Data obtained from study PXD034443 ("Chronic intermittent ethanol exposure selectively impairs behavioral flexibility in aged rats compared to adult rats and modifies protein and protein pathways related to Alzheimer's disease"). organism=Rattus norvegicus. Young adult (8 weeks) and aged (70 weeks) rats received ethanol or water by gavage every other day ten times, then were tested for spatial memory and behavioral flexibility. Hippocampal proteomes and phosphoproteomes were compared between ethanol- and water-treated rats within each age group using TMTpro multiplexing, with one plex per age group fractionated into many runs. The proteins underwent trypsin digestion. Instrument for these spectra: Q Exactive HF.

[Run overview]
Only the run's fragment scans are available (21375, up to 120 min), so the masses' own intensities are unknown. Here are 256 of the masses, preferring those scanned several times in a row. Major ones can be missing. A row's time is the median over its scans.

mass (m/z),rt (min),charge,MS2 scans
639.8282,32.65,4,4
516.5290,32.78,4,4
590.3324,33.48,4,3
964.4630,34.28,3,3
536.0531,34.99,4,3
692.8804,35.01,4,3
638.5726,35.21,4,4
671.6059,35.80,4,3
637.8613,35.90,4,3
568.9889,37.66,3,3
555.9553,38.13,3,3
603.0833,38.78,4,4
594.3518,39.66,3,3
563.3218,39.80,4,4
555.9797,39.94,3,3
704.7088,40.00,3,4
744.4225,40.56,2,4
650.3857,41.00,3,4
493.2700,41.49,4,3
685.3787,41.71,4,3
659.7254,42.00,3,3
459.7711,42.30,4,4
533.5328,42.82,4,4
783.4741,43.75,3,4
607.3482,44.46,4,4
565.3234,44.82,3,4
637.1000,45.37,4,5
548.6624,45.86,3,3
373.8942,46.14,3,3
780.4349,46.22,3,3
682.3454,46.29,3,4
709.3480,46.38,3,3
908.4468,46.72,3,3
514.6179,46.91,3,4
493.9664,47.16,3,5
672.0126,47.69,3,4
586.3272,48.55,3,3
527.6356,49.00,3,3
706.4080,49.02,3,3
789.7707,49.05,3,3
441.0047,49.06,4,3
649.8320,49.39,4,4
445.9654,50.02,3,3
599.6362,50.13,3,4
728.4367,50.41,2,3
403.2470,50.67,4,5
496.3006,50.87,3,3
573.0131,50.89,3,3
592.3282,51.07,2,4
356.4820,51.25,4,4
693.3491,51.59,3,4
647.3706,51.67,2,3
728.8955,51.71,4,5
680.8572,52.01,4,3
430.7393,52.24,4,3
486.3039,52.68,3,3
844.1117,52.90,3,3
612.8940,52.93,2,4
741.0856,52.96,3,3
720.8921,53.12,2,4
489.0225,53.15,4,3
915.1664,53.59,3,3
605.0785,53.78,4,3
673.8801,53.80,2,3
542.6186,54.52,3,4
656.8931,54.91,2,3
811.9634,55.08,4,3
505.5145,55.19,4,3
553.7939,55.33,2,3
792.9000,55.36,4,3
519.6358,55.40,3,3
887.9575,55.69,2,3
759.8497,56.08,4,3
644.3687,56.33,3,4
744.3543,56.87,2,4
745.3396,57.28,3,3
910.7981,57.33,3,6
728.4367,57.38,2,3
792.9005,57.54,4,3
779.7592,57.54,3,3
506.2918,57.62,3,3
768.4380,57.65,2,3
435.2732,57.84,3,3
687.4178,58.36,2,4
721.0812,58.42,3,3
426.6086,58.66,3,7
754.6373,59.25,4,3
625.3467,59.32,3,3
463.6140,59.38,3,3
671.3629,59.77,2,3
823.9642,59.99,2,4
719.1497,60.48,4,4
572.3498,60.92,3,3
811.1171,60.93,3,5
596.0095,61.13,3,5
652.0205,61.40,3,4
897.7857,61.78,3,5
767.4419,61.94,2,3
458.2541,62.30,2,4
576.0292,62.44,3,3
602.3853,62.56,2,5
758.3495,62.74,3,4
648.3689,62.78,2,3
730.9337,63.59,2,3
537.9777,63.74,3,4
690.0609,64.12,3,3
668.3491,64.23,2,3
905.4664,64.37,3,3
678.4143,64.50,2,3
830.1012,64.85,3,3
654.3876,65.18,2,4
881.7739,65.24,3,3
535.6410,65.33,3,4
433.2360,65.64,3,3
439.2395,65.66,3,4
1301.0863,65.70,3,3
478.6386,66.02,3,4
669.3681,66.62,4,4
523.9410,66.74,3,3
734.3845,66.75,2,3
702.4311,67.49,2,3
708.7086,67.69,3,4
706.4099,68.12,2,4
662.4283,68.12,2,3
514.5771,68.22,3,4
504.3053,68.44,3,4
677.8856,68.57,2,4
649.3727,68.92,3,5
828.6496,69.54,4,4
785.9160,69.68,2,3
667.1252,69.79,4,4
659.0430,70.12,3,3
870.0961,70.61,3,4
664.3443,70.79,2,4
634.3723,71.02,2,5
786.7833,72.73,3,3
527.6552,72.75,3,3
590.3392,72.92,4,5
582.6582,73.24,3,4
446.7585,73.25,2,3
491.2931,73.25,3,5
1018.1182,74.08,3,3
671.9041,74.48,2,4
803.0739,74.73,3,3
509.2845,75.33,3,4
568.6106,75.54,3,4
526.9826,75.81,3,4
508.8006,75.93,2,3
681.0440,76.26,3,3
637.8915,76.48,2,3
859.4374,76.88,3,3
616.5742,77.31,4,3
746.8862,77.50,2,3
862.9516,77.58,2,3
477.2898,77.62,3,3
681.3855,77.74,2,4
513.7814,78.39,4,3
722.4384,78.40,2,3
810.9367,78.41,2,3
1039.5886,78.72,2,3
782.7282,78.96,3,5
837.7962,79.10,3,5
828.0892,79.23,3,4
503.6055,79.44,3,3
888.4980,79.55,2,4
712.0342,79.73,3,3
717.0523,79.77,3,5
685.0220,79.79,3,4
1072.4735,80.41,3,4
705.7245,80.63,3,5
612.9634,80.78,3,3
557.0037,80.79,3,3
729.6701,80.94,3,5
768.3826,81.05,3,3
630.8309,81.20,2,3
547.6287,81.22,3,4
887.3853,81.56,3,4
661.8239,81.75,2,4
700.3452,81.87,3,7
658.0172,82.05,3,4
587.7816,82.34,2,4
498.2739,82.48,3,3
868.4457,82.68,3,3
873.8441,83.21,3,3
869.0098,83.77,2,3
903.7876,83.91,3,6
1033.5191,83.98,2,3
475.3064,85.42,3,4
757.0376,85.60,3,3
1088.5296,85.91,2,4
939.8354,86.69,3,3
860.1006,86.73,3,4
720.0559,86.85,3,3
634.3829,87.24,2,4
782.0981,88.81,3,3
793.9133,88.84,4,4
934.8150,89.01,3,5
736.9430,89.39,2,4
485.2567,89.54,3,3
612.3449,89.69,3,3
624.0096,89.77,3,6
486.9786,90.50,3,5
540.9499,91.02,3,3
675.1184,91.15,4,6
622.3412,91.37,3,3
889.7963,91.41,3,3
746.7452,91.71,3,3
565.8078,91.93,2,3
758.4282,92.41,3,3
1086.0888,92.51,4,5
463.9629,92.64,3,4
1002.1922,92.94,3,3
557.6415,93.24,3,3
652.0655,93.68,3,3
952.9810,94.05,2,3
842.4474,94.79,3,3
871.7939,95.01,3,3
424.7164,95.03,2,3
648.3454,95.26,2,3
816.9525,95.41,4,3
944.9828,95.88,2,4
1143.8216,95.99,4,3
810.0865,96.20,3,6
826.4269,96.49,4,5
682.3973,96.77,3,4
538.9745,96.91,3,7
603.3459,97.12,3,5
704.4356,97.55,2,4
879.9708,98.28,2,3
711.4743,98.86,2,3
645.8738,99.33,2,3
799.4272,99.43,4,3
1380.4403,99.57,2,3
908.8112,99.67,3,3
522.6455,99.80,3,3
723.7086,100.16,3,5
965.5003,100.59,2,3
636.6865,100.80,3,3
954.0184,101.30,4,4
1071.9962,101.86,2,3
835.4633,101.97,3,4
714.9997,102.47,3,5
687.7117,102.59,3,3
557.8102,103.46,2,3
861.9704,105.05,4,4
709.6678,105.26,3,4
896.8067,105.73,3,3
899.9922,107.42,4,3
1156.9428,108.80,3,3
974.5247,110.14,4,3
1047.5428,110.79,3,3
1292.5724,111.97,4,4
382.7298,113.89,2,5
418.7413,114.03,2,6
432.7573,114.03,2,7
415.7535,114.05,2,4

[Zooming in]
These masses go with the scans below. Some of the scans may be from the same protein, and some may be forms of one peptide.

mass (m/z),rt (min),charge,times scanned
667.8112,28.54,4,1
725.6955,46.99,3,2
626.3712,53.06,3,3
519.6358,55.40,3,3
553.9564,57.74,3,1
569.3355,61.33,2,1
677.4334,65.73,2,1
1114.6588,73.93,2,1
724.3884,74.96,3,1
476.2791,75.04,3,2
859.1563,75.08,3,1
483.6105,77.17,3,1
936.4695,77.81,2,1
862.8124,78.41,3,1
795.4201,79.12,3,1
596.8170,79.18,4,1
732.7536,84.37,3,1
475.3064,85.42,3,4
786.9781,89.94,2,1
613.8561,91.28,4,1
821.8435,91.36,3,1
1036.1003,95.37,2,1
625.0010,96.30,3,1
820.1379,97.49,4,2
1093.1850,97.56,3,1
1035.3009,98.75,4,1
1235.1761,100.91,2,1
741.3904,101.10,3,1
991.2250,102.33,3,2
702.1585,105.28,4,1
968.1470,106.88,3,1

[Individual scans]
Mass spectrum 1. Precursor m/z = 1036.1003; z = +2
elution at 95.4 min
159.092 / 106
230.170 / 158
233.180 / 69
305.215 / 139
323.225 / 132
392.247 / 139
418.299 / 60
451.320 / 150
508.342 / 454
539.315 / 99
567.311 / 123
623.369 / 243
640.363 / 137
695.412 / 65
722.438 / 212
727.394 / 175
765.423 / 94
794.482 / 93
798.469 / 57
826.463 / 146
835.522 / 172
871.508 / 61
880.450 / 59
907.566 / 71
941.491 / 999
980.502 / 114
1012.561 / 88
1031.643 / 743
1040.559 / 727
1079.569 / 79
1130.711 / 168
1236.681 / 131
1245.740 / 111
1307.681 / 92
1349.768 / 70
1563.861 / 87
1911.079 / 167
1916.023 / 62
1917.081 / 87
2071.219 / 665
Interpreted peaks: [(305.215, "cleaved tag"), (392.247, "b1"), (451.320, "y1"), (508.342, "y2"), (539.315, "b2"), (623.369, "y3"), (640.363, "b3"), (722.438, "y4"), (727.394, "b4"), (798.469, "a5"), (826.463, "b5"), (835.522, "y5"), (941.491, "b6"), (1012.561, "a7"), (1031.643, "y7"), (1040.559, "b7"), (1130.711, "y8"), (1236.681, "b9"), (1245.740, "y9"), (1349.768, "b10"), (1563.861, "b12")]
Peptide candidates: {"[TMTpro]-SFTSVDVPVIVN[Deamidated]GK[TMTpro]": "secure"}

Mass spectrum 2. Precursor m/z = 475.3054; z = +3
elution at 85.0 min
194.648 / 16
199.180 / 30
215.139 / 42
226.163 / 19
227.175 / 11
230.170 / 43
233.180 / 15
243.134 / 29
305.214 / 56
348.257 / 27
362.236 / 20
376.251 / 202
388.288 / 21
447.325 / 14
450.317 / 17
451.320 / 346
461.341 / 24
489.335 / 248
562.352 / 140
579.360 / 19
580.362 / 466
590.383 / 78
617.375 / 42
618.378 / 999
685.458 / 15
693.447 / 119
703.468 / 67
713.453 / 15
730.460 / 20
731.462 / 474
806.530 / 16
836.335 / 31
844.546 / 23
Interpreted peaks: [(199.180, "internal-LL-CO"), (215.139, "internal-IE-CO"), (226.163, "y1++"), (227.175, "internal-LL"), (243.134, "internal-IE"), (305.214, "cleaved tag"), (348.257, "a1"), (376.251, "b1"), (451.320, "y1"), (461.341, "a2"), (489.335, "b2"), (562.352, "y2-H2O"), (580.362, "y2"), (590.383, "a3"), (618.378, "b3"), (693.447, "y3"), (703.468, "a4"), (713.453, "b4-H2O"), (731.462, "b4"), (806.530, "y4"), (844.546, "b5")]
Peptide candidates: {"[TMTpro]-AIELLEK[TMTpro]": "probable", "[TMTpro]-ALELLEK[TMTpro]": "outside chance"}

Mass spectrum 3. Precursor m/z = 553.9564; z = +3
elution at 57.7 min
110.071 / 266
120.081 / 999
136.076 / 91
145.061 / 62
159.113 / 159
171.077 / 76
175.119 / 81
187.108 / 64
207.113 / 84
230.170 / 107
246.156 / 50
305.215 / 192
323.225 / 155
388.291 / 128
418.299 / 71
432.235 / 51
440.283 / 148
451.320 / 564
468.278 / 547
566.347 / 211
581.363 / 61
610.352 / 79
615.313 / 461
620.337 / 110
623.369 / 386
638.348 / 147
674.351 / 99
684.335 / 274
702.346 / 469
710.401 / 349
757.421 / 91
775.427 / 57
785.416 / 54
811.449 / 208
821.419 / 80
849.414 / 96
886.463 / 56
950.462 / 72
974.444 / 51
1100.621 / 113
Interpreted peaks: [(120.081, "imm F"), (136.076, "imm Y"), (145.061, "internal-SG"), (305.215, "cleaved tag"), (440.283, "a1"), (451.320, "y1"), (468.278, "b1"), (566.347, "y2"), (615.313, "b2"), (623.369, "y3"), (638.348, "b3-CH4SO"), (674.351, "a3"), (684.335, "b3-H2O"), (702.346, "b3"), (710.401, "y4"), (785.416, "b4-CH4SO"), (811.449, "y5"), (821.419, "a4"), (849.414, "b4"), (886.463, "b5-CH4SO"), (950.462, "b5")]
Peptide candidates: {"[TMTpro]-YM[Oxidation]SFTSGDK[TMTpro]": "secure"}

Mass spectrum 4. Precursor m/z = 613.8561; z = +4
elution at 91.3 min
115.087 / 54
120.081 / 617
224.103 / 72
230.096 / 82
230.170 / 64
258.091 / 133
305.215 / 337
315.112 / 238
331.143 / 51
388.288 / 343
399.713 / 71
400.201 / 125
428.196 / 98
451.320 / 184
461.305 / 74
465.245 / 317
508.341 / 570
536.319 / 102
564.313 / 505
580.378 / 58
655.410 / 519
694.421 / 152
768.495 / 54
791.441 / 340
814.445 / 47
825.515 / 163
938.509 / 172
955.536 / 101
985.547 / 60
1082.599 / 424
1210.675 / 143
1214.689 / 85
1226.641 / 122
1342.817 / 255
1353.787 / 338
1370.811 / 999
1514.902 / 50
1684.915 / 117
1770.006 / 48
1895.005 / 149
Interpreted peaks: [(120.081, "imm F"), (230.096, "internal-PC[Carbamidomethyl]-CO"), (258.091, "internal-PC[Carbamidomethyl]"), (305.215, "cleaved tag"), (315.112, "internal-PC[Carbamidomethyl]G"), (331.143, "internal-C[Carbamidomethyl]GL"), (428.196, "internal-PC[Carbamidomethyl]GL"), (451.320, "y1"), (465.245, "b1"), (508.341, "y2"), (536.319, "a2"), (564.313, "b2"), (580.378, "internal-FK[TMTpro]"), (655.410, "y3"), (694.421, "internal-NFK[TMTpro]"), (768.495, "y4"), (791.441, "b4"), (814.445, "b8++"), (825.515, "y5"), (938.509, "b5"), (985.547, "y6"), (1082.599, "y7"), (1342.817, "a6"), (1353.787, "b6-NH3"), (1370.811, "b6"), (1514.902, "y8"), (1684.915, "b9")]
Peptide candidates: {"[TMTpro]-C[Carbamidomethyl]VLNFK[TMTpro]PC[Carbamidomethyl]GLFGK[TMTpro]": "secure"}

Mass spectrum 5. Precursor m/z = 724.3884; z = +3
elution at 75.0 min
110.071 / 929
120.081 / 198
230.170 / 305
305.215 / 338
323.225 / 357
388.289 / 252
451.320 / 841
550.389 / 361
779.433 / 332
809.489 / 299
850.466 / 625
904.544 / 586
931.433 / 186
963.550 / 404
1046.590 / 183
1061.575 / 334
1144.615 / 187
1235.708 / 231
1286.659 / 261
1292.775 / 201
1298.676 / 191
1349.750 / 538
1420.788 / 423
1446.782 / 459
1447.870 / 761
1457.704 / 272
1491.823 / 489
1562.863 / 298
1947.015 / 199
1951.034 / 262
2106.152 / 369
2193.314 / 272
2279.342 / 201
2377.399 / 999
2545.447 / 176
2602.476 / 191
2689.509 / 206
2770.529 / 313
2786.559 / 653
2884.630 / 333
Interpreted peaks: [(110.071, "imm H"), (305.215, "cleaved tag"), (451.320, "y1"), (550.389, "y2"), (779.433, "b4"), (809.489, "y4"), (850.466, "b5"), (963.550, "b6"), (1046.590, "b7-CH4SO"), (1061.575, "y6"), (1144.615, "y7-CH4SO"), (1298.676, "b9-CH4SO")]
Peptide candidates: {"[TMTpro]-MLTEAIM[Oxidation]HDC[Carbamidomethyl]VVK[TMTpro]": "secure"}

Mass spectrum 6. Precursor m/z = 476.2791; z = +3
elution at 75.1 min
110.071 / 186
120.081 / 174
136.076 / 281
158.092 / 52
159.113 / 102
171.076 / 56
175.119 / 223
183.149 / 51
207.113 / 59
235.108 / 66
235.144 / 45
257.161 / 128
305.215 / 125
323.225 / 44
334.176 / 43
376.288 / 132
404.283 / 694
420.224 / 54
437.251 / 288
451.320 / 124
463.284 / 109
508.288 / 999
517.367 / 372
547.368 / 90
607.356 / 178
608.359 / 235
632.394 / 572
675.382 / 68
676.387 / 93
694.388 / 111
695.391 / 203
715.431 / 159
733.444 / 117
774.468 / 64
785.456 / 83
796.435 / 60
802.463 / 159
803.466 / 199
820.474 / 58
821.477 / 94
Interpreted peaks: [(136.076, "imm Y"), (158.092, "y1-NH3"), (175.119, "y1"), (207.113, "internal-AY-CO"), (235.108, "internal-AY"), (257.161, "y2-NH3"), (305.215, "cleaved tag"), (334.176, "internal-VAY"), (376.288, "a1"), (404.283, "b1"), (420.224, "y3-NH3"), (437.251, "y3"), (508.288, "y4"), (517.367, "b2"), (607.356, "y5"), (632.394, "b3"), (694.388, "y6"), (715.431, "b4-H2O"), (733.444, "b4"), (802.463, "b5-H2O"), (820.474, "b5")]
Peptide candidates: {"[TMTpro]-VLDTSVAYVR": "secure"}

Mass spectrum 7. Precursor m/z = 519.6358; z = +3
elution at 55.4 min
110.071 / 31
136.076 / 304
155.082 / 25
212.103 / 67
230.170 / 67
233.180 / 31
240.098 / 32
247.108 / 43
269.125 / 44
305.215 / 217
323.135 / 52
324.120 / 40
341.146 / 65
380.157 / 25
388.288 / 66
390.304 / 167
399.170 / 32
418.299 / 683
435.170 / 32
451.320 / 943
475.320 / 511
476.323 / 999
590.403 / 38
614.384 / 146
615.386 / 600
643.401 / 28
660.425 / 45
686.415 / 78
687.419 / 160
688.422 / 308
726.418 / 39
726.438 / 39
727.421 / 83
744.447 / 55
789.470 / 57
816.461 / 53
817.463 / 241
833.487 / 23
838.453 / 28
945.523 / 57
Interpreted peaks: [(136.076, "imm Y"), (155.082, "internal-GP"), (212.103, "internal-PN"), (269.125, "internal-GPN"), (305.215, "cleaved tag"), (323.135, "internal-PNE-H2O"), (341.146, "internal-PNE"), (390.304, "a1"), (418.299, "b1"), (451.320, "y1"), (475.320, "b2"), (614.384, "y2"), (686.415, "b4")]
Peptide candidates: {"[TMTpro]-LGPNEQYK[TMTpro]": "secure"}

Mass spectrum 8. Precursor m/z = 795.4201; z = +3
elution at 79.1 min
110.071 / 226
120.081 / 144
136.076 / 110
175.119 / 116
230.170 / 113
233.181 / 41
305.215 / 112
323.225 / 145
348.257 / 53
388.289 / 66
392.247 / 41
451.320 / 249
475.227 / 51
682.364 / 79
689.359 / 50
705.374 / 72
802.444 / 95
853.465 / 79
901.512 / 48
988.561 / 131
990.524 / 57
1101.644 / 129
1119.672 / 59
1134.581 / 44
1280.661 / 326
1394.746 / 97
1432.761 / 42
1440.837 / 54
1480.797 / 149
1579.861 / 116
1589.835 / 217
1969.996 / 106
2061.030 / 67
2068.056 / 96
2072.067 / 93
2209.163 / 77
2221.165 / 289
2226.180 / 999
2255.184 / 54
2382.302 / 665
Interpreted peaks: [(110.071, "imm H"), (120.081, "imm F"), (175.119, "y1"), (305.215, "cleaved tag"), (689.359, "b3-H2O"), (853.465, "y7"), (990.524, "y8"), (1134.581, "b7"), (1394.746, "b9")]
Peptide candidates: {"[TMTpro]-EC[Carbamidomethyl]LQALDFLHSNQVIHR": "probable"}

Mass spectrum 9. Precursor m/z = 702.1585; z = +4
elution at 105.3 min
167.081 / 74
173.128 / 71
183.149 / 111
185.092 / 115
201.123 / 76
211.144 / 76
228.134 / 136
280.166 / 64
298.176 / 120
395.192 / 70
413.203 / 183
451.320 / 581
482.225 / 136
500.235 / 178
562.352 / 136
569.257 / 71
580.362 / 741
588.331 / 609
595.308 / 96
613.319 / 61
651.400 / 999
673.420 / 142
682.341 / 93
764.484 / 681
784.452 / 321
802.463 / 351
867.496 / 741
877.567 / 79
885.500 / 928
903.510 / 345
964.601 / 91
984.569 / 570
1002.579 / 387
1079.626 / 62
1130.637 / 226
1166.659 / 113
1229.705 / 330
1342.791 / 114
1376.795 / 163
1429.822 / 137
Interpreted peaks: [(167.081, "internal-SP-H2O"), (173.128, "internal-TV-CO"), (183.149, "internal-PL-CO"), (185.092, "internal-SP"), (201.123, "internal-TV"), (211.144, "internal-PL"), (228.134, "internal-VQ"), (280.166, "internal-LSP-H2O"), (298.176, "internal-LSP"), (413.203, "internal-PLSD"), (451.320, "y1"), (500.235, "internal-PLSDS"), (562.352, "y2-H2O"), (580.362, "y2"), (588.331, "b3"), (613.319, "internal-PLSDSI"), (651.400, "y3"), (764.484, "y4"), (784.452, "b5-H2O"), (802.463, "b5"), (877.567, "y5"), (885.500, "b6-H2O"), (903.510, "b6"), (964.601, "y6"), (984.569, "b7-H2O"), (1002.579, "b7"), (1079.626, "y7"), (1130.637, "b8"), (1166.659, "y8"), (1229.705, "b9"), (1342.791, "b10"), (1376.795, "y10"), (1429.822, "b11")]
Peptide candidates: {"[TMTpro]-EPGITTVQVLSPLSDSILAEK[TMTpro]": "secure"}

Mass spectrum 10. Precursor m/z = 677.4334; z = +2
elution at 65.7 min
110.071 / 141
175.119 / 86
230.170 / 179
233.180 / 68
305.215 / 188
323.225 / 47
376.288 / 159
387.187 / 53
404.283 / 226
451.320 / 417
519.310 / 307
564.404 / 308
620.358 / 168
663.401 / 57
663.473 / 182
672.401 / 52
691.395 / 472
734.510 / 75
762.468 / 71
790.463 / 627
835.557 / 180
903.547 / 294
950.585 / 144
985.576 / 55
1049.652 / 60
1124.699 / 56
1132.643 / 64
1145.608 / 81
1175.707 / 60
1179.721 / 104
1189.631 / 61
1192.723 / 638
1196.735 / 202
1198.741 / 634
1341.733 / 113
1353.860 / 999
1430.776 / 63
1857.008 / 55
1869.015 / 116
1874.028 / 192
Interpreted peaks: [(305.215, "cleaved tag"), (376.288, "a1"), (387.187, "internal-DTAV"), (404.283, "b1"), (451.320, "y1"), (519.310, "b2"), (564.404, "y2"), (620.358, "b3"), (663.401, "a4"), (663.473, "y3"), (691.395, "b4"), (734.510, "y4"), (762.468, "a5"), (790.463, "b5"), (835.557, "y5"), (903.547, "b6"), (950.585, "y6"), (1353.860, "precursor")]
Peptide candidates: {"[TMTpro]-VDTAVIK[TMTpro]": "secure"}
Probably co-isolated: [TMTpro]-RVEPVC[Carbamidomethyl]SGLQAQILR/3 at m/z 677.39, with y1 175.119, y9 985.576, y10 1145.608, b8 1189.631, y12 1341.733, b10 1430.776

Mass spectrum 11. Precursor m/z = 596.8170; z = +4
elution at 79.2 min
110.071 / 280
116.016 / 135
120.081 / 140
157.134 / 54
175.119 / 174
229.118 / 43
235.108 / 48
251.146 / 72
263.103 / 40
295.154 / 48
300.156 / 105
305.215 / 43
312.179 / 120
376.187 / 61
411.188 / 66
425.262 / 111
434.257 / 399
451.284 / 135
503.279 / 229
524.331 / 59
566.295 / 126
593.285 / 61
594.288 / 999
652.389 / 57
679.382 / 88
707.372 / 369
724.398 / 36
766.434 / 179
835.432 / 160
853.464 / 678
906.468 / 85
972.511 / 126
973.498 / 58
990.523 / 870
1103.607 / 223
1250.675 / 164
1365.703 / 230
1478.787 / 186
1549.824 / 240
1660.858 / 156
The same neutral mass as scan 8, in a different charge state and at about the same time. Recurring here: scan 8's y1, y7 and y8.
Interpreted peaks: [(110.071, "imm H"), (120.081, "imm F"), (175.119, "y1"), (229.118, "internal-LD"), (235.108, "internal-DF-CO"), (263.103, "internal-DF"), (295.154, "y2-NH3"), (300.156, "internal-ALD"), (305.215, "cleaved tag"), (312.179, "y2"), (376.187, "internal-LDF"), (425.262, "y3"), (434.257, "b1"), (524.331, "y4"), (566.295, "a2"), (594.288, "b2"), (652.389, "y5"), (679.382, "a3"), (707.372, "b3"), (766.434, "y6"), (835.432, "b4"), (853.464, "y7"), (906.468, "b5"), (972.511, "y8-H2O"), (973.498, "y8-NH3"), (990.523, "y8"), (1103.607, "y9"), (1250.675, "y10"), (1365.703, "y11"), (1478.787, "y12"), (1549.824, "y13"), (1660.858, "y14-NH3")]
Peptide candidates: {"[TMTpro]-EC[Carbamidomethyl]LQALDFLHSNQVIHR": "secure"}

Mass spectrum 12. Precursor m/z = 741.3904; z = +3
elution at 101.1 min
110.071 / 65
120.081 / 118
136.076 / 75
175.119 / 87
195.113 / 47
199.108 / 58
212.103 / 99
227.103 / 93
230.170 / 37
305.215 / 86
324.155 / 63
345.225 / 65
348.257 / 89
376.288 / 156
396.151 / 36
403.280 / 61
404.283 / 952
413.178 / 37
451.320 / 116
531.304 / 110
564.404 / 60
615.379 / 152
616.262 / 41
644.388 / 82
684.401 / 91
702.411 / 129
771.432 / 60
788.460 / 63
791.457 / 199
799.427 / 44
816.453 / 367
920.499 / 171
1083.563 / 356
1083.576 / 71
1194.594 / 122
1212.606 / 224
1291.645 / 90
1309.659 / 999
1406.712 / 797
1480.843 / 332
Interpreted peaks: [(120.081, "imm F"), (136.076, "imm Y"), (175.119, "y1"), (195.113, "internal-PP"), (199.108, "internal-PE-CO"), (212.103, "internal-PN"), (227.103, "internal-PE"), (305.215, "cleaved tag"), (324.155, "internal-PPE"), (345.225, "y3"), (376.288, "a1"), (404.283, "b1"), (413.178, "internal-PNSN"), (531.304, "y4"), (615.379, "b3"), (616.262, "internal-PPEYE"), (644.388, "y5"), (684.401, "b4-H2O"), (702.411, "b4"), (788.460, "a5"), (791.457, "y6"), (799.427, "b5-NH3"), (816.453, "b5"), (920.499, "y7"), (1083.563, "y8"), (1194.594, "y9-H2O"), (1212.606, "y9"), (1291.645, "y10-H2O"), (1309.659, "y10"), (1406.712, "y11")]
Peptide candidates: {"[TMTpro]-VPNSNPPEYEFLWGLR": "secure"}

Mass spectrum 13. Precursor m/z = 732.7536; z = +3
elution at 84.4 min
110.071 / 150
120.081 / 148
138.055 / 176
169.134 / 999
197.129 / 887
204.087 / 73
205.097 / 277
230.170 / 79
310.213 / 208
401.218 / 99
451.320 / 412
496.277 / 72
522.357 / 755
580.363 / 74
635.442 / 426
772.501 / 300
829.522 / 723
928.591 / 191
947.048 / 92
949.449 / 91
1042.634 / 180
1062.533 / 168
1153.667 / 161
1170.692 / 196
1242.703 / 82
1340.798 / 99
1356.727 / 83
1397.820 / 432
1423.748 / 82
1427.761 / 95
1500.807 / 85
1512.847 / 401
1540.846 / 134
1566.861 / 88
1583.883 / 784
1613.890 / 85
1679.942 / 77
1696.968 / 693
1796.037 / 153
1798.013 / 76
Interpreted peaks: [(110.071, "imm H"), (120.081, "imm F"), (169.134, "internal-VP-CO"), (197.129, "internal-VP"), (205.097, "b2"), (310.213, "internal-PVI"), (401.218, "b4"), (451.320, "y1"), (496.277, "internal-PVIAD"), (522.357, "y2"), (635.442, "y3"), (772.501, "y4"), (829.522, "y5"), (928.591, "y6"), (947.048, "y16++"), (1042.634, "y7"), (1153.667, "y8-NH3"), (1170.692, "y8"), (1340.798, "y10"), (1397.820, "y11"), (1512.847, "y12"), (1566.861, "y13-NH3"), (1583.883, "y13"), (1679.942, "y14-NH3"), (1696.968, "y14"), (1796.037, "y15")]
Peptide candidates: {"FGVPVIADGGIQNVGHIAK[TMTpro]": "secure"}

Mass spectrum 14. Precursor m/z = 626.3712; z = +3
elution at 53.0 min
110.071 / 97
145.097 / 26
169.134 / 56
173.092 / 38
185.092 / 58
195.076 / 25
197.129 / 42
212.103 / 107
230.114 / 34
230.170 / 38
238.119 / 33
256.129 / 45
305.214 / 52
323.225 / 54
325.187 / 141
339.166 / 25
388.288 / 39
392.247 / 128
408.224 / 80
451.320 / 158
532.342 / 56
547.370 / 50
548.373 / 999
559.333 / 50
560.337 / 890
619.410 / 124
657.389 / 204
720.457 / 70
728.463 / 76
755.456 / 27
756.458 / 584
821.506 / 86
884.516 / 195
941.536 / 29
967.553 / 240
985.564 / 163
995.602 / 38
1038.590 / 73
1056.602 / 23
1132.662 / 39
Interpreted peaks: [(145.097, "internal-TA-CO"), (169.134, "internal-PV-CO"), (173.092, "internal-TA"), (197.129, "internal-PV"), (212.103, "internal-QT-H2O"), (230.114, "internal-QT"), (305.214, "cleaved tag"), (325.187, "internal-PVQ"), (392.247, "b1"), (451.320, "y1"), (532.342, "a3"), (548.373, "y2"), (560.337, "b3"), (619.410, "y3"), (657.389, "b4"), (720.457, "y4"), (728.463, "a5"), (756.458, "b5"), (821.506, "y5"), (884.516, "b6"), (967.553, "b7-H2O"), (985.564, "b7"), (1038.590, "b8-H2O"), (1056.602, "b8")]
Peptide candidates: {"[TMTpro]-SPAPVQTATTAPK[TMTpro]": "secure"}

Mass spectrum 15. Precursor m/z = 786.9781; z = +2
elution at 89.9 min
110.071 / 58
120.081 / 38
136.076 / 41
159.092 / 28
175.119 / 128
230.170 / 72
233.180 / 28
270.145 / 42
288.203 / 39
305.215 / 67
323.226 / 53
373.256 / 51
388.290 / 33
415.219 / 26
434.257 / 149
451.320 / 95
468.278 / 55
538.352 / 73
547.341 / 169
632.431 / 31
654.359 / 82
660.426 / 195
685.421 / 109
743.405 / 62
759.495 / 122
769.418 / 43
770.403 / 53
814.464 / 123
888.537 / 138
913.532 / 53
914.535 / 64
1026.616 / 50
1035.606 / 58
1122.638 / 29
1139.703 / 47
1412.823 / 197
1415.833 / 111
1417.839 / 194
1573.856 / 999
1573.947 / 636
Interpreted peaks: [(120.081, "imm F"), (305.215, "cleaved tag"), (434.257, "b1"), (451.320, "y1"), (538.352, "y2"), (547.341, "b2"), (632.431, "a3"), (660.426, "b3"), (685.421, "y3"), (759.495, "b4"), (814.464, "y4"), (888.537, "b5"), (913.532, "y5"), (1026.616, "y6"), (1035.606, "b6"), (1122.638, "b7"), (1139.703, "y7")]
Peptide candidates: {"[TMTpro]-ELIVEFSK[TMTpro]": "secure"}

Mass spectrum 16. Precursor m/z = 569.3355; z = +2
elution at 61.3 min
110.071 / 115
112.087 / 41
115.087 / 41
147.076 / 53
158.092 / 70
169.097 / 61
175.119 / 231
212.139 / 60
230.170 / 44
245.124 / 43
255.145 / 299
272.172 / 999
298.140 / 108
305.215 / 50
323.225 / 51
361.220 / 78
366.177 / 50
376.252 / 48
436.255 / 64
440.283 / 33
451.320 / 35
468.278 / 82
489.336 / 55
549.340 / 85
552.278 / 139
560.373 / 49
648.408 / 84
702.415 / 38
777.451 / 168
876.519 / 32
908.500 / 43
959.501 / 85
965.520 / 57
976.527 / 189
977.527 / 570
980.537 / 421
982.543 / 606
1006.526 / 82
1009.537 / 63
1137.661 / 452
Interpreted peaks: [(112.087, "imm R-NH3"), (158.092, "y1-NH3"), (175.119, "y1"), (245.124, "y2-NH3"), (305.215, "cleaved tag"), (361.220, "y3"), (436.255, "b1"), (549.340, "b2"), (648.408, "b3"), (702.415, "y6"), (777.451, "b4"), (876.519, "b5"), (1137.661, "precursor")]
Peptide candidates: {"[TMTpro]-MIVEVSR": "secure"}

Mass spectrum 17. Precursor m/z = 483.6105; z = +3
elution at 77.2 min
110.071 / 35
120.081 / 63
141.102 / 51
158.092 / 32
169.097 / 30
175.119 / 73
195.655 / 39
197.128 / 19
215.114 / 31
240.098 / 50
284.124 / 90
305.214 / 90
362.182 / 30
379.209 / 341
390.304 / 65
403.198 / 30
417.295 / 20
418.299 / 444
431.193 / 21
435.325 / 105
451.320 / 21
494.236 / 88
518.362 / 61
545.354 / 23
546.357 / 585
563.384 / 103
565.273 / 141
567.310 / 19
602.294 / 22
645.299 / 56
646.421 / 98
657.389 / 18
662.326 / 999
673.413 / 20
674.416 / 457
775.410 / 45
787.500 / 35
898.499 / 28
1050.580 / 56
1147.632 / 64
Interpreted peaks: [(120.081, "imm F"), (141.102, "internal-PA-CO"), (158.092, "y1-NH3"), (169.097, "internal-PA"), (175.119, "y1"), (215.114, "y2-NH3"), (284.124, "internal-PAD"), (305.214, "cleaved tag"), (362.182, "y3-NH3"), (379.209, "y3"), (390.304, "a1"), (418.299, "b1"), (431.193, "internal-PADF"), (494.236, "y4"), (518.362, "a2"), (546.357, "b2"), (565.273, "y5"), (645.299, "y6-NH3"), (646.421, "a3"), (657.389, "b3-NH3"), (662.326, "y6"), (674.416, "b3"), (775.410, "y7"), (787.500, "b4")]
Peptide candidates: {"[TMTpro]-LQQLPADFGR": "secure"}

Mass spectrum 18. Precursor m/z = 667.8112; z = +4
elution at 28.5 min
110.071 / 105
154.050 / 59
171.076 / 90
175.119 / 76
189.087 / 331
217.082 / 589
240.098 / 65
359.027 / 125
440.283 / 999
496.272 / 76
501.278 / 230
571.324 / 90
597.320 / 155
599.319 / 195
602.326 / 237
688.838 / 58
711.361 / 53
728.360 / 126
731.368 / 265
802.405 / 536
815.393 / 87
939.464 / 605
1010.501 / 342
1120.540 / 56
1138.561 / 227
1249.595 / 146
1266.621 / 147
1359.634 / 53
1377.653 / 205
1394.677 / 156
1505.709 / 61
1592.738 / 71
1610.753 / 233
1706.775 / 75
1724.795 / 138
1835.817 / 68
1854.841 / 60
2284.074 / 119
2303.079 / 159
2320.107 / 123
Interpreted peaks: [(110.071, "imm H"), (175.119, "y1"), (189.087, "internal-SE-CO"), (217.082, "internal-SE"), (501.278, "y4"), (602.326, "y5"), (688.838, "y12-H2O++"), (731.368, "y6"), (802.405, "y7"), (815.393, "b4"), (939.464, "y8"), (1010.501, "y9"), (1120.540, "y10-H2O"), (1138.561, "y10"), (1249.595, "y11-NH3"), (1266.621, "y11"), (1377.653, "y12-NH3"), (1394.677, "y12"), (1505.709, "y13-H2O"), (1592.738, "y14-H2O"), (1610.753, "y14"), (1706.775, "y15-H2O"), (1724.795, "y15"), (1835.817, "y16-H2O")]
Peptide candidates: {"[TMTpro]-SEMYENSEQQQAHAETPTQR": "secure"}

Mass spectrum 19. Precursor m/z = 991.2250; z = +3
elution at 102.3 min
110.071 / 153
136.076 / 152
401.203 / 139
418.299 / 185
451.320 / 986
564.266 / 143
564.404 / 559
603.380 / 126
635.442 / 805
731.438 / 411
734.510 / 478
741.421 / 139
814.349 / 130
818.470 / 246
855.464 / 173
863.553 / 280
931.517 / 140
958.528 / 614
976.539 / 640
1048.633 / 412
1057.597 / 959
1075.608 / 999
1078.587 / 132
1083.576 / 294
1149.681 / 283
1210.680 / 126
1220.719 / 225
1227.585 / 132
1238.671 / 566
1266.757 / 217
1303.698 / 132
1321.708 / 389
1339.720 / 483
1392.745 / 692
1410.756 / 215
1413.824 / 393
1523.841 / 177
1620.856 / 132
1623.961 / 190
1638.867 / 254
Interpreted peaks: [(136.076, "imm Y"), (401.203, "internal-TALD"), (418.299, "b1"), (451.320, "y1"), (564.404, "y2"), (603.380, "b3"), (635.442, "y3"), (731.438, "b5"), (734.510, "y4"), (818.470, "b6"), (863.553, "y5"), (958.528, "b8-H2O"), (976.539, "b8"), (1048.633, "y7"), (1057.597, "b9-H2O"), (1075.608, "b9"), (1149.681, "y8"), (1210.680, "a10"), (1220.719, "y9"), (1238.671, "b10"), (1321.708, "b11-H2O"), (1339.720, "b11"), (1392.745, "b12-H2O"), (1410.756, "b12"), (1523.841, "b13"), (1620.856, "b14-H2O"), (1638.867, "b14")]
Peptide candidates: {"[TMTpro]-IGQGASGTVYTALDIATGQEVAIK[TMTpro]": "secure"}

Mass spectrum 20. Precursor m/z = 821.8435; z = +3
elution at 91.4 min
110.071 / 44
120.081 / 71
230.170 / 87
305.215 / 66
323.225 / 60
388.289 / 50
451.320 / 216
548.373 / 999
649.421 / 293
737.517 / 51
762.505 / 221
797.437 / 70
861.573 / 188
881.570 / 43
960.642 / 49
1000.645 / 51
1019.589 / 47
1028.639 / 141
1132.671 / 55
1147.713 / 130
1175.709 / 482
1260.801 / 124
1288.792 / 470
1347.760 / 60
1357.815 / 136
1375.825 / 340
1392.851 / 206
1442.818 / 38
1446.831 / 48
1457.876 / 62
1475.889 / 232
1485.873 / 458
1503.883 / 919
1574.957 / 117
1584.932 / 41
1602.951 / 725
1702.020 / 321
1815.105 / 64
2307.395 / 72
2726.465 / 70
Interpreted peaks: [(120.081, "imm F"), (305.215, "cleaved tag"), (451.320, "y1"), (548.373, "y2"), (649.421, "y3"), (737.517, "b1"), (762.505, "y4"), (861.573, "y5"), (881.570, "b3"), (960.642, "y6"), (1000.645, "a4"), (1028.639, "b4"), (1147.713, "a5"), (1175.709, "b5"), (1260.801, "a6"), (1288.792, "b6"), (1357.815, "b7-H2O"), (1375.825, "b7"), (1475.889, "a8"), (1485.873, "b8-H2O"), (1503.883, "b8"), (1574.957, "a9"), (1584.932, "b9-H2O"), (1602.951, "b9"), (1702.020, "b10"), (1815.105, "b11")]
Peptide candidates: {"[TMTpro]-K[TMTpro]GSFFISQVVLTPK[TMTpro]": "secure"}

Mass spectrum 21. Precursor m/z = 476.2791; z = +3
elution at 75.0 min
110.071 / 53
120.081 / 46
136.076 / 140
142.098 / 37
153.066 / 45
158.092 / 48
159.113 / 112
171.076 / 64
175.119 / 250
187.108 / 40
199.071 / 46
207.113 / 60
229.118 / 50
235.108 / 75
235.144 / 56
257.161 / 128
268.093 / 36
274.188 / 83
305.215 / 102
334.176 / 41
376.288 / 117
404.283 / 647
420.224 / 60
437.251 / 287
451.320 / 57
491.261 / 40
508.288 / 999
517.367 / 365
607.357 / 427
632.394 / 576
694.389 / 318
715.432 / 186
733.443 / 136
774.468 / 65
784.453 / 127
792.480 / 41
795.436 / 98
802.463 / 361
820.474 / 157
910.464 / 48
The same precursor as scan 6 and at about the same time. The peaks in common include scan 6's b3, b4, b5, y1, y3, y4, y5 and y6.
Interpreted peaks: [(136.076, "imm Y"), (158.092, "y1-NH3"), (159.113, "internal-SV-CO"), (175.119, "y1"), (187.108, "internal-SV"), (207.113, "internal-AY-CO"), (229.118, "internal-LD"), (235.108, "internal-AY"), (257.161, "y2-NH3"), (274.188, "y2"), (305.215, "cleaved tag"), (334.176, "internal-VAY"), (376.288, "a1"), (404.283, "b1"), (420.224, "y3-NH3"), (437.251, "y3"), (491.261, "y4-NH3"), (508.288, "y4"), (517.367, "b2"), (607.357, "y5"), (632.394, "b3"), (694.389, "y6"), (715.432, "b4-H2O"), (733.443, "b4"), (792.480, "a5"), (795.436, "y7"), (802.463, "b5-H2O"), (820.474, "b5"), (910.464, "y8")]
Peptide candidates: {"[TMTpro]-VLDTSVAYVR": "secure"}

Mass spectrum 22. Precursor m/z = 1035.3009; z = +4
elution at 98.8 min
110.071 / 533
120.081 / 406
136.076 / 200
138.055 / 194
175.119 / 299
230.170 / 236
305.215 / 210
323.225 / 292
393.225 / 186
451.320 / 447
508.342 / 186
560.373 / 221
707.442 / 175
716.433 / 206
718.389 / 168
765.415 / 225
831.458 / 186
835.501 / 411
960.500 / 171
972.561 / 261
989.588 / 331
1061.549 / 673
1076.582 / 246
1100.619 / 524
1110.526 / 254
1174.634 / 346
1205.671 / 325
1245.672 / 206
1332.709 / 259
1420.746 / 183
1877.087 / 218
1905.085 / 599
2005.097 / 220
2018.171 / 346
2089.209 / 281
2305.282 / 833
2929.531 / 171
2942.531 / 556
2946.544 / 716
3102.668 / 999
Interpreted peaks: [(110.071, "imm H"), (120.081, "imm F"), (175.119, "y1"), (305.215, "cleaved tag"), (560.373, "b3"), (707.442, "b4"), (716.433, "y6"), (831.458, "y7"), (835.501, "b5"), (960.500, "y8"), (972.561, "b6"), (1061.549, "y9"), (1100.619, "b7"), (1174.634, "y10"), (1245.672, "y11"), (1332.709, "y12"), (1877.087, "a14"), (1905.085, "b14"), (2018.171, "b15"), (2089.209, "b16"), (2305.282, "b18"), (2946.544, "b25-H2O")]
Peptide candidates: {"[TMTpro]-AALFQHQPPRPFPIIATDLEGDSSAITEDEVTLVR": "secure"}

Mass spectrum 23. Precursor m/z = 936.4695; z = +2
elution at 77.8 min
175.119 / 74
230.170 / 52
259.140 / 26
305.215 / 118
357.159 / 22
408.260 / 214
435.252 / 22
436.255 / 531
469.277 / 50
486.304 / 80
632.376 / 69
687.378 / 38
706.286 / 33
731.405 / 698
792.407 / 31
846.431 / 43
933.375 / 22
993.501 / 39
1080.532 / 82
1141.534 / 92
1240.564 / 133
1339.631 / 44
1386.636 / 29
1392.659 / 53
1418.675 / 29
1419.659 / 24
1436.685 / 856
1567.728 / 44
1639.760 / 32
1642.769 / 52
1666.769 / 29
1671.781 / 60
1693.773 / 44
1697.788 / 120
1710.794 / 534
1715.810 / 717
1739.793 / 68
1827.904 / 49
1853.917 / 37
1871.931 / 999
Interpreted peaks: [(175.119, "y1"), (259.140, "y2-NH3"), (305.215, "cleaved tag"), (357.159, "internal-PVC[Carbamidomethyl]"), (408.260, "a1"), (436.255, "b1"), (469.277, "y4-NH3"), (486.304, "y4"), (632.376, "b3"), (706.286, "internal-PVC[Carbamidomethyl]SFN[Deamidated]"), (731.405, "y7"), (792.407, "b4"), (846.431, "y8"), (993.501, "y9"), (1080.532, "y10"), (1141.534, "b7"), (1240.564, "y11"), (1339.631, "y12"), (1386.636, "b10"), (1418.675, "y13-H2O"), (1419.659, "y13-NH3"), (1436.685, "y13"), (1871.931, "precursor")]
Peptide candidates: {"[TMTpro]-MPVC[Carbamidomethyl]SFN[Deamidated]GSTPITR": "secure"}

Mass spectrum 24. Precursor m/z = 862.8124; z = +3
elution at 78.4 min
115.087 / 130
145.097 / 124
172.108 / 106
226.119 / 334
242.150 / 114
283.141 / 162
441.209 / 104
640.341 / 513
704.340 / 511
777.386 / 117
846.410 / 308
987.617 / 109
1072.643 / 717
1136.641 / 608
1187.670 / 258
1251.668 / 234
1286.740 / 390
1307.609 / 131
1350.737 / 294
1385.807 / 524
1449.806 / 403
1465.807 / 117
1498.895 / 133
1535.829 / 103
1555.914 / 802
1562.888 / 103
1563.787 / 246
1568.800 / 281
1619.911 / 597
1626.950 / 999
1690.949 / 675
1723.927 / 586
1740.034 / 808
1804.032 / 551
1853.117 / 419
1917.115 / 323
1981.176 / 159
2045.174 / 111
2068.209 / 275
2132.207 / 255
Interpreted peaks: [(145.097, "a2"), (226.119, "internal-AGP"), (242.150, "internal-LAG"), (283.141, "internal-GPQ"), (441.209, "internal-PQSQ"), (640.341, "y6-CH4SO"), (704.340, "y6"), (1072.643, "y7-CH4SO"), (1136.641, "y7"), (1187.670, "y8-CH4SO"), (1251.668, "y8"), (1286.740, "y9-CH4SO"), (1350.737, "y9"), (1385.807, "y10-CH4SO"), (1449.806, "y10"), (1498.895, "y11-CH4SO"), (1555.914, "y12-CH4SO"), (1562.888, "y11"), (1619.911, "y12"), (1626.950, "y13-CH4SO"), (1690.949, "y13"), (1740.034, "y14-CH4SO"), (1804.032, "y14"), (1853.117, "y15-CH4SO"), (1917.115, "y15"), (1981.176, "y16-CH4SO"), (2045.174, "y16"), (2068.209, "y17-CH4SO"), (2132.207, "y17")]
Peptide candidates: {"TAGPQSQLLAGIVVDK[TMTpro]PPSTM[Oxidation]R": "favoured", "TAGPQSQLLAGIVVDK[TMTpro]P[Oxidation]PSTMR": "outside chance", "TAGPQSQLLAGIVVDK[TMTpro]PP[Oxidation]STMR": "outside chance"}

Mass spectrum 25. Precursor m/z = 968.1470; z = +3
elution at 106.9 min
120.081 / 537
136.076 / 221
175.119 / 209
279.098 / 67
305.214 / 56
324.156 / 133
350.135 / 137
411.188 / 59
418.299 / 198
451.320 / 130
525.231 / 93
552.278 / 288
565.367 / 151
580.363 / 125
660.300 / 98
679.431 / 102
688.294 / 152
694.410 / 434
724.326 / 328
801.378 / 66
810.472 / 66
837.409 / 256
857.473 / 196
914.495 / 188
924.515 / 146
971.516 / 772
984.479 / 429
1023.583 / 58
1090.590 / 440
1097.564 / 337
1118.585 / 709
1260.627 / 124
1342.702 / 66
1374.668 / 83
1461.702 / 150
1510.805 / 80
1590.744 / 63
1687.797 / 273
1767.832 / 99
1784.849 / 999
Interpreted peaks: [(120.081, "imm F"), (136.076, "imm Y"), (175.119, "y1"), (279.098, "internal-DY"), (305.214, "cleaved tag"), (324.156, "internal-PPE"), (350.135, "internal-EYG"), (411.188, "internal-PPES"), (418.299, "b1"), (525.231, "internal-PPESN"), (552.278, "y4"), (565.367, "b2"), (688.294, "internal-PPESNY"), (694.410, "b3"), (724.326, "y6"), (837.409, "y7"), (857.473, "b4"), (914.495, "b5"), (971.516, "b6"), (984.479, "y8"), (1090.590, "a7"), (1097.564, "y9"), (1118.585, "b7"), (1260.627, "y10"), (1374.668, "y11"), (1461.702, "y12"), (1590.744, "y13"), (1687.797, "y14"), (1767.832, "y15-NH3"), (1784.849, "y15")]
Peptide candidates: {"[TMTpro]-LFEYGGFPPESNYLFLGDYVDR": "secure"}

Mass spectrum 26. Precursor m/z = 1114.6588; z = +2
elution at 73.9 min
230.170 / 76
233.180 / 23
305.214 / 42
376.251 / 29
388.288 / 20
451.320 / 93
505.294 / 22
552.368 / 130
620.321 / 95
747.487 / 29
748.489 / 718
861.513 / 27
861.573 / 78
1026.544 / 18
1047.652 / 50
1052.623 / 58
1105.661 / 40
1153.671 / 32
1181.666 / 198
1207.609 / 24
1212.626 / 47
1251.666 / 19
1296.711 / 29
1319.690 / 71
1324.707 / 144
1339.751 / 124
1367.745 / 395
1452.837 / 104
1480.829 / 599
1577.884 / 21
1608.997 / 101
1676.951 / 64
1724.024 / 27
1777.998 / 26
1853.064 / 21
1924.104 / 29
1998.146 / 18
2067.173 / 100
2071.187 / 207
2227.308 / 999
Interpreted peaks: [(305.214, "cleaved tag"), (376.251, "b1"), (451.320, "y1"), (505.294, "b2"), (552.368, "y2"), (620.321, "b3"), (748.489, "y4"), (861.513, "internal-K[TMTpro]EWI"), (861.573, "y5"), (1047.652, "y6"), (1052.623, "b4"), (1105.661, "precursor-H2O++"), (1153.671, "a5"), (1181.666, "b5"), (1339.751, "a6"), (1367.745, "b6"), (1452.837, "a7"), (1480.829, "b7"), (1577.884, "b8"), (1608.997, "y8"), (1676.951, "b9"), (1724.024, "y9"), (1777.998, "b10"), (1853.064, "y10")]
Peptide candidates: {"[TMTpro]-AEDK[TMTpro]EWIPVTK[TMTpro]": "secure"}

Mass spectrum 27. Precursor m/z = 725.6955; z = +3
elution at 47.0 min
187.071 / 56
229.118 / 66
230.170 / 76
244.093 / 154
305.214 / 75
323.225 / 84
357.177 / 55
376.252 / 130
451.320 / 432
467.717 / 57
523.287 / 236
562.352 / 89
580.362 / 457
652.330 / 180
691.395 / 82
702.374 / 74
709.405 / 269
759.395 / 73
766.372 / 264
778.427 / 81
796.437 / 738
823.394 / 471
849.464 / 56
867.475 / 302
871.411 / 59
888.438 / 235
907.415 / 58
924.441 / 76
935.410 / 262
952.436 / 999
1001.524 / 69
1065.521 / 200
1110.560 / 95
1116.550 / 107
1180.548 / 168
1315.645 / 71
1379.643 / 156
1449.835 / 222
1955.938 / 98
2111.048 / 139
Interpreted peaks: [(187.071, "internal-GE"), (229.118, "internal-ID"), (244.093, "internal-EN"), (305.214, "cleaved tag"), (357.177, "internal-IDQ"), (376.252, "b1"), (451.320, "y1"), (523.287, "b2"), (562.352, "y2-H2O"), (580.362, "y2"), (652.330, "b3"), (691.395, "y3-H2O"), (702.374, "b4-CH4SO"), (709.405, "y3"), (759.395, "b5-CH4SO"), (766.372, "b4"), (778.427, "y4-H2O"), (796.437, "y4"), (823.394, "b5"), (849.464, "y5-H2O"), (867.475, "y5"), (888.438, "b6-CH4SO"), (924.441, "a6"), (935.410, "b6-NH3"), (952.436, "b6"), (1001.524, "b7-CH4SO"), (1065.521, "b7"), (1110.560, "y7"), (1116.550, "b8-CH4SO"), (1180.548, "b8"), (1315.645, "b10-CH4SO"), (1379.643, "b10")]
Peptide candidates: {"[TMTpro]-AM[Oxidation]ENGEIDQASEEK[TMTpro]": "secure"}

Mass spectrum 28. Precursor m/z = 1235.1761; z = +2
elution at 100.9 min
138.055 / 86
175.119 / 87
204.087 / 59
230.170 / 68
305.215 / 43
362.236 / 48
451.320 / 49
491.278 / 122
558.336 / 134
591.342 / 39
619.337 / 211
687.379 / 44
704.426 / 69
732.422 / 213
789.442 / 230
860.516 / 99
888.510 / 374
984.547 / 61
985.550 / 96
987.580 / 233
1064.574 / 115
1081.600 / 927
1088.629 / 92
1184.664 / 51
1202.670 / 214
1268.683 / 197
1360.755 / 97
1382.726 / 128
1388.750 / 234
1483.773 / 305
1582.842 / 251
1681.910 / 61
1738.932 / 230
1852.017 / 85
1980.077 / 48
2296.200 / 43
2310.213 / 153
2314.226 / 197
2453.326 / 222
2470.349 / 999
Interpreted peaks: [(175.119, "y1"), (305.215, "cleaved tag"), (362.236, "b1"), (491.278, "b2"), (558.336, "y5"), (591.342, "a3"), (619.337, "b3"), (687.379, "y6"), (704.426, "a4"), (732.422, "b4"), (789.442, "b5"), (860.516, "a6"), (888.510, "b6"), (984.547, "y9"), (987.580, "b7"), (1064.574, "y10-NH3"), (1081.600, "y10"), (1088.629, "b8"), (1184.664, "b9-H2O"), (1202.670, "b9"), (1360.755, "a10"), (1388.750, "b10"), (1582.842, "b12")]
Peptide candidates: {"[TMTpro]-GEQLGVVTNWPPSLEAALQR": "secure"}

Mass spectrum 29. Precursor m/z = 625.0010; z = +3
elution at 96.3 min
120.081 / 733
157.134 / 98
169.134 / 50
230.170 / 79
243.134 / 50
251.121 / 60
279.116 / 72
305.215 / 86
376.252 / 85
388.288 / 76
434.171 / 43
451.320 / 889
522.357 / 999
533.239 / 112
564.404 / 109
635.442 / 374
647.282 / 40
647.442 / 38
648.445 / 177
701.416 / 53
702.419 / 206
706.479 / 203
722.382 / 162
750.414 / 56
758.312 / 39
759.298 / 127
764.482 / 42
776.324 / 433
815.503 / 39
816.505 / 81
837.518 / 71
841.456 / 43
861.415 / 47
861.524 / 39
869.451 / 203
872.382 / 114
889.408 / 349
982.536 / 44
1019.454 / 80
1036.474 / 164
Interpreted peaks: [(120.081, "imm F"), (243.134, "internal-EI"), (251.121, "internal-FM-CO"), (279.116, "internal-FM"), (305.215, "cleaved tag"), (434.171, "b4"), (451.320, "y1"), (522.357, "y2"), (533.239, "b5"), (635.442, "y3"), (647.282, "b6"), (706.479, "y4"), (758.312, "b7-H2O"), (759.298, "b7-NH3"), (776.324, "b7"), (837.518, "y5"), (861.415, "a8"), (872.382, "b8-NH3"), (889.408, "b8"), (1019.454, "b9-NH3"), (1036.474, "b9")]
Peptide candidates: {"TAM[Oxidation]NVNEIFMAIAK[TMTpro]": "secure"}

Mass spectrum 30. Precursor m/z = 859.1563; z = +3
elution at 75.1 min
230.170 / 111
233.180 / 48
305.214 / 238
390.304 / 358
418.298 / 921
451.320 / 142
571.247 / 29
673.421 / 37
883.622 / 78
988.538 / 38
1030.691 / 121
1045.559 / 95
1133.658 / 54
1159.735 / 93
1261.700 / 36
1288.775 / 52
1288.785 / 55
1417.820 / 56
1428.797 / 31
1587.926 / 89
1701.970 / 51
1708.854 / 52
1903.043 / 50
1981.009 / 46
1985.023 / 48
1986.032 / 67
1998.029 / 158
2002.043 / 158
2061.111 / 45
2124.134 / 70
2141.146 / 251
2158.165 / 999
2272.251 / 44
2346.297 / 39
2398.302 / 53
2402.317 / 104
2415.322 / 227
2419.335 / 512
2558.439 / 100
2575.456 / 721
Interpreted peaks: [(305.214, "cleaved tag"), (390.304, "a1"), (418.298, "b1"), (451.320, "y1"), (571.247, "internal-PGTSNN"), (673.421, "b4"), (883.622, "y2"), (988.538, "b7"), (1030.691, "y3"), (1045.559, "b8"), (1159.735, "y4"), (1288.775, "y5"), (1417.820, "y6"), (1587.926, "y8"), (1701.970, "y9"), (1903.043, "y11"), (2061.111, "y13"), (2141.146, "y14-NH3"), (2158.165, "y14"), (2575.456, "precursor")]
Peptide candidates: {"[TMTpro]-IPGTSNNGLEEEFK[TMTpro]K[TMTpro]": "secure"}

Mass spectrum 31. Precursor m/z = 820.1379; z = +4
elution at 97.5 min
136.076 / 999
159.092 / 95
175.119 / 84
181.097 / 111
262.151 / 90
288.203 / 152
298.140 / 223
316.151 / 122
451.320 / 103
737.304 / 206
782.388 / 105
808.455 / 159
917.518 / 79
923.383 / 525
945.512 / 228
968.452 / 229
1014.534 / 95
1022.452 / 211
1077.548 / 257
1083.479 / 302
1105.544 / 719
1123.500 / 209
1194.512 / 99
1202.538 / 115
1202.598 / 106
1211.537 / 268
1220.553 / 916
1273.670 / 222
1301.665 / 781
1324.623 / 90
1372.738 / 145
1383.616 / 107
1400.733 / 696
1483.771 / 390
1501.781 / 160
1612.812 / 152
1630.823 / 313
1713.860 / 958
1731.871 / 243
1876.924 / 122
Interpreted peaks: [(136.076, "imm Y"), (159.092, "imm W"), (175.119, "y1"), (262.151, "y2"), (737.304, "y5"), (808.455, "b4"), (917.518, "a5"), (923.383, "y6"), (945.512, "b5"), (1022.452, "y7"), (1077.548, "a6"), (1105.544, "b6"), (1123.500, "y8"), (1202.538, "y9-H2O"), (1202.598, "b7"), (1220.553, "y9"), (1273.670, "a8"), (1301.665, "b8"), (1372.738, "a9"), (1383.616, "y10"), (1400.733, "b9"), (1483.771, "b10-H2O"), (1501.781, "b10"), (1612.812, "b11-H2O"), (1630.823, "b11"), (1713.860, "b12-H2O"), (1731.871, "b12"), (1876.924, "b13-H2O")]
Peptide candidates: {"[TMTpro]-FLQDHC[Carbamidomethyl]PVVTETYYPTVWC[Carbamidomethyl]WESR": "secure"}

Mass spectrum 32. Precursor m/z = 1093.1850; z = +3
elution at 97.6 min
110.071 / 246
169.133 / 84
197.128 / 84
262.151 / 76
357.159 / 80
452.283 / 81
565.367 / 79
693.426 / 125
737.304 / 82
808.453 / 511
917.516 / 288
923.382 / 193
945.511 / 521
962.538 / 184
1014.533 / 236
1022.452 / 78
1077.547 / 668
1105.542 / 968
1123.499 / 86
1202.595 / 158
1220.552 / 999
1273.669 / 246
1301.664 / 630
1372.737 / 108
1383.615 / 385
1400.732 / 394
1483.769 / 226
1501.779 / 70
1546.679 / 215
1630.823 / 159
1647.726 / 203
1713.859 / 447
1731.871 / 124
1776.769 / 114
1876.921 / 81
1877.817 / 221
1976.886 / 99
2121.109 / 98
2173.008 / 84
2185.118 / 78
The same neutral mass as scan 31, in a different charge state and at about the same time. Recurring here: that scan's b12, y2, y5, y6, y7, y8, y9 and y10.
Interpreted peaks: [(110.071, "imm H"), (169.133, "internal-PV-CO"), (197.128, "internal-PV"), (262.151, "y2"), (357.159, "internal-C[Carbamidomethyl]PV"), (452.283, "b1"), (565.367, "b2"), (693.426, "b3"), (737.304, "y5"), (808.453, "b4"), (917.516, "a5"), (923.382, "y6"), (945.511, "b5"), (1022.452, "y7"), (1077.547, "a6"), (1105.542, "b6"), (1123.499, "y8"), (1202.595, "b7"), (1220.552, "y9"), (1273.669, "a8"), (1301.664, "b8"), (1372.737, "a9"), (1383.615, "y10"), (1400.732, "b9"), (1483.769, "b10-H2O"), (1501.779, "b10"), (1546.679, "y11"), (1630.823, "b11"), (1647.726, "y12"), (1713.859, "b12-H2O"), (1731.871, "b12"), (1776.769, "y13"), (1876.921, "b13-H2O"), (1877.817, "y14"), (1976.886, "y15"), (2173.008, "y17")]
Peptide candidates: {"[TMTpro]-FLQDHC[Carbamidomethyl]PVVTETYYPTVWC[Carbamidomethyl]WESR": "secure"}

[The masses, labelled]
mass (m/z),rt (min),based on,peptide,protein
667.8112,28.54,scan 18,[TMTpro]-SEMYENSEQQQAHAETPTQR,Rtn3
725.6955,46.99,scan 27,[TMTpro]-AM[Oxidation]ENGEIDQASEEK[TMTpro],Osbpl1a
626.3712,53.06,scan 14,[TMTpro]-SPAPVQTATTAPK[TMTpro],Eif4g3
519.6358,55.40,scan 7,[TMTpro]-LGPNEQYK[TMTpro],Ndufa4
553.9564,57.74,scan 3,[TMTpro]-YM[Oxidation]SFTSGDK[TMTpro],Pak3
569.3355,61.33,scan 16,[TMTpro]-MIVEVSR,Dip2c
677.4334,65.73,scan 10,[TMTpro]-VDTAVIK[TMTpro],Eif4g3
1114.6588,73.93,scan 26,[TMTpro]-AEDK[TMTpro]EWIPVTK[TMTpro],Rps2
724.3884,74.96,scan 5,[TMTpro]-MLTEAIM[Oxidation]HDC[Carbamidomethyl]VVK[TMTpro],Eif4g3
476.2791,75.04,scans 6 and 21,[TMTpro]-VLDTSVAYVR,Kif1a (or a close relative)
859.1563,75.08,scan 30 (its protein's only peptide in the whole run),[TMTpro]-IPGTSNNGLEEEFK[TMTpro]K[TMTpro],Ptpra (rests on one peptide)
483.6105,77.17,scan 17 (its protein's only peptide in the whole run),[TMTpro]-LQQLPADFGR,Lrrc59 (rests on one peptide)
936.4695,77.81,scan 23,[TMTpro]-MPVC[Carbamidomethyl]SFN[Deamidated]GSTPITR,Rtn3
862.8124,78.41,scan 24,TAGPQSQLLAGIVVDK[TMTpro]PPSTM[Oxidation]R (site uncertain),Add3
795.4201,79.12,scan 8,[TMTpro]-EC[Carbamidomethyl]LQALDFLHSNQVIHR,Pak3
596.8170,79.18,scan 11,[TMTpro]-EC[Carbamidomethyl]LQALDFLHSNQVIHR,Pak3
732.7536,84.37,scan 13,FGVPVIADGGIQNVGHIAK[TMTpro],Impdh2
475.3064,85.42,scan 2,[TMTpro]-AIELLEK[TMTpro],Lin7a (or a close relative)
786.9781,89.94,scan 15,[TMTpro]-ELIVEFSK[TMTpro],Eif4g3
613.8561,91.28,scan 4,[TMTpro]-C[Carbamidomethyl]VLNFK[TMTpro]PC[Carbamidomethyl]GLFGK[TMTpro],Osbpl1a
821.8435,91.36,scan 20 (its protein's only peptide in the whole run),[TMTpro]-K[TMTpro]GSFFISQVVLTPK[TMTpro],Plcxd3 (rests on one peptide)
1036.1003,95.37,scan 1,[TMTpro]-SFTSVDVPVIVN[Deamidated]GK[TMTpro],Add3
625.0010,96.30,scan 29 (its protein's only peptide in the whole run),TAM[Oxidation]NVNEIFMAIAK[TMTpro],Rab5c (rests on one peptide)
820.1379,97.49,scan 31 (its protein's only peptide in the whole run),[TMTpro]-FLQDHC[Carbamidomethyl]PVVTETYYPTVWC[Carbamidomethyl]WESR,Abhd3 (rests on one peptide)
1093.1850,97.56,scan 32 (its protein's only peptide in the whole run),[TMTpro]-FLQDHC[Carbamidomethyl]PVVTETYYPTVWC[Carbamidomethyl]WESR,Abhd3 (rests on one peptide)
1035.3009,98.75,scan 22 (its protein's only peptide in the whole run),[TMTpro]-AALFQHQPPRPFPIIATDLEGDSSAITEDEVTLVR,Phkg2 (rests on one peptide)
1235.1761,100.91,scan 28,[TMTpro]-GEQLGVVTNWPPSLEAALQR,Dip2c
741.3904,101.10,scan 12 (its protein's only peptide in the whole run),[TMTpro]-VPNSNPPEYEFLWGLR,Maged1 (rests on one peptide)
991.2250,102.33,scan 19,[TMTpro]-IGQGASGTVYTALDIATGQEVAIK[TMTpro],Pak3
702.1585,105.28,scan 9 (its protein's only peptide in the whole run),[TMTpro]-EPGITTVQVLSPLSDSILAEK[TMTpro],Tmem132b (rests on one peptide)
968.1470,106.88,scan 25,[TMTpro]-LFEYGGFPPESNYLFLGDYVDR,Ppp1cc (or a close relative)

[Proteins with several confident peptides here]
- Scans 1 and 24: 2 peptides of Gamma-adducin (Add3, Q62847). These scans cover residues 518-539 and 618-631 of its 705 residues.
- Scans 3, 8, 11 and 19: 3 peptides of Serine/threonine-protein kinase PAK 3 (Pak3, Q62829). These scans cover residues 137-145, 274-297 and 370-386 of its 544 residues.
- Scans 4 and 27: 2 peptides of Oxysterol-binding protein-related protein 1 (Osbpl1a, Q8K4M9). These scans cover residues 739-751 and 880-893 of its 950 residues.
- Scans 5, 10, 14 and 15: 4 peptides of Eukaryotic translation initiation factor 4 gamma, 3 (Eif4g3, A0A8I6A378). These scans cover residues 680-692, 1089-1101, 1521-1528 and 1668-1674 of its 1769 residues.
- Scans 16 and 28: 2 peptides of Disco-interacting protein 2 homolog C (Dip2c, D3ZZB0). These scans cover residues 363-382 and 1134-1140 of its 1616 residues.
- Scans 18 and 23: 2 peptides of Reticulon-3 (Rtn3, Q6RJR6). These scans cover residues 352-365 and 488-507 of its 940 residues.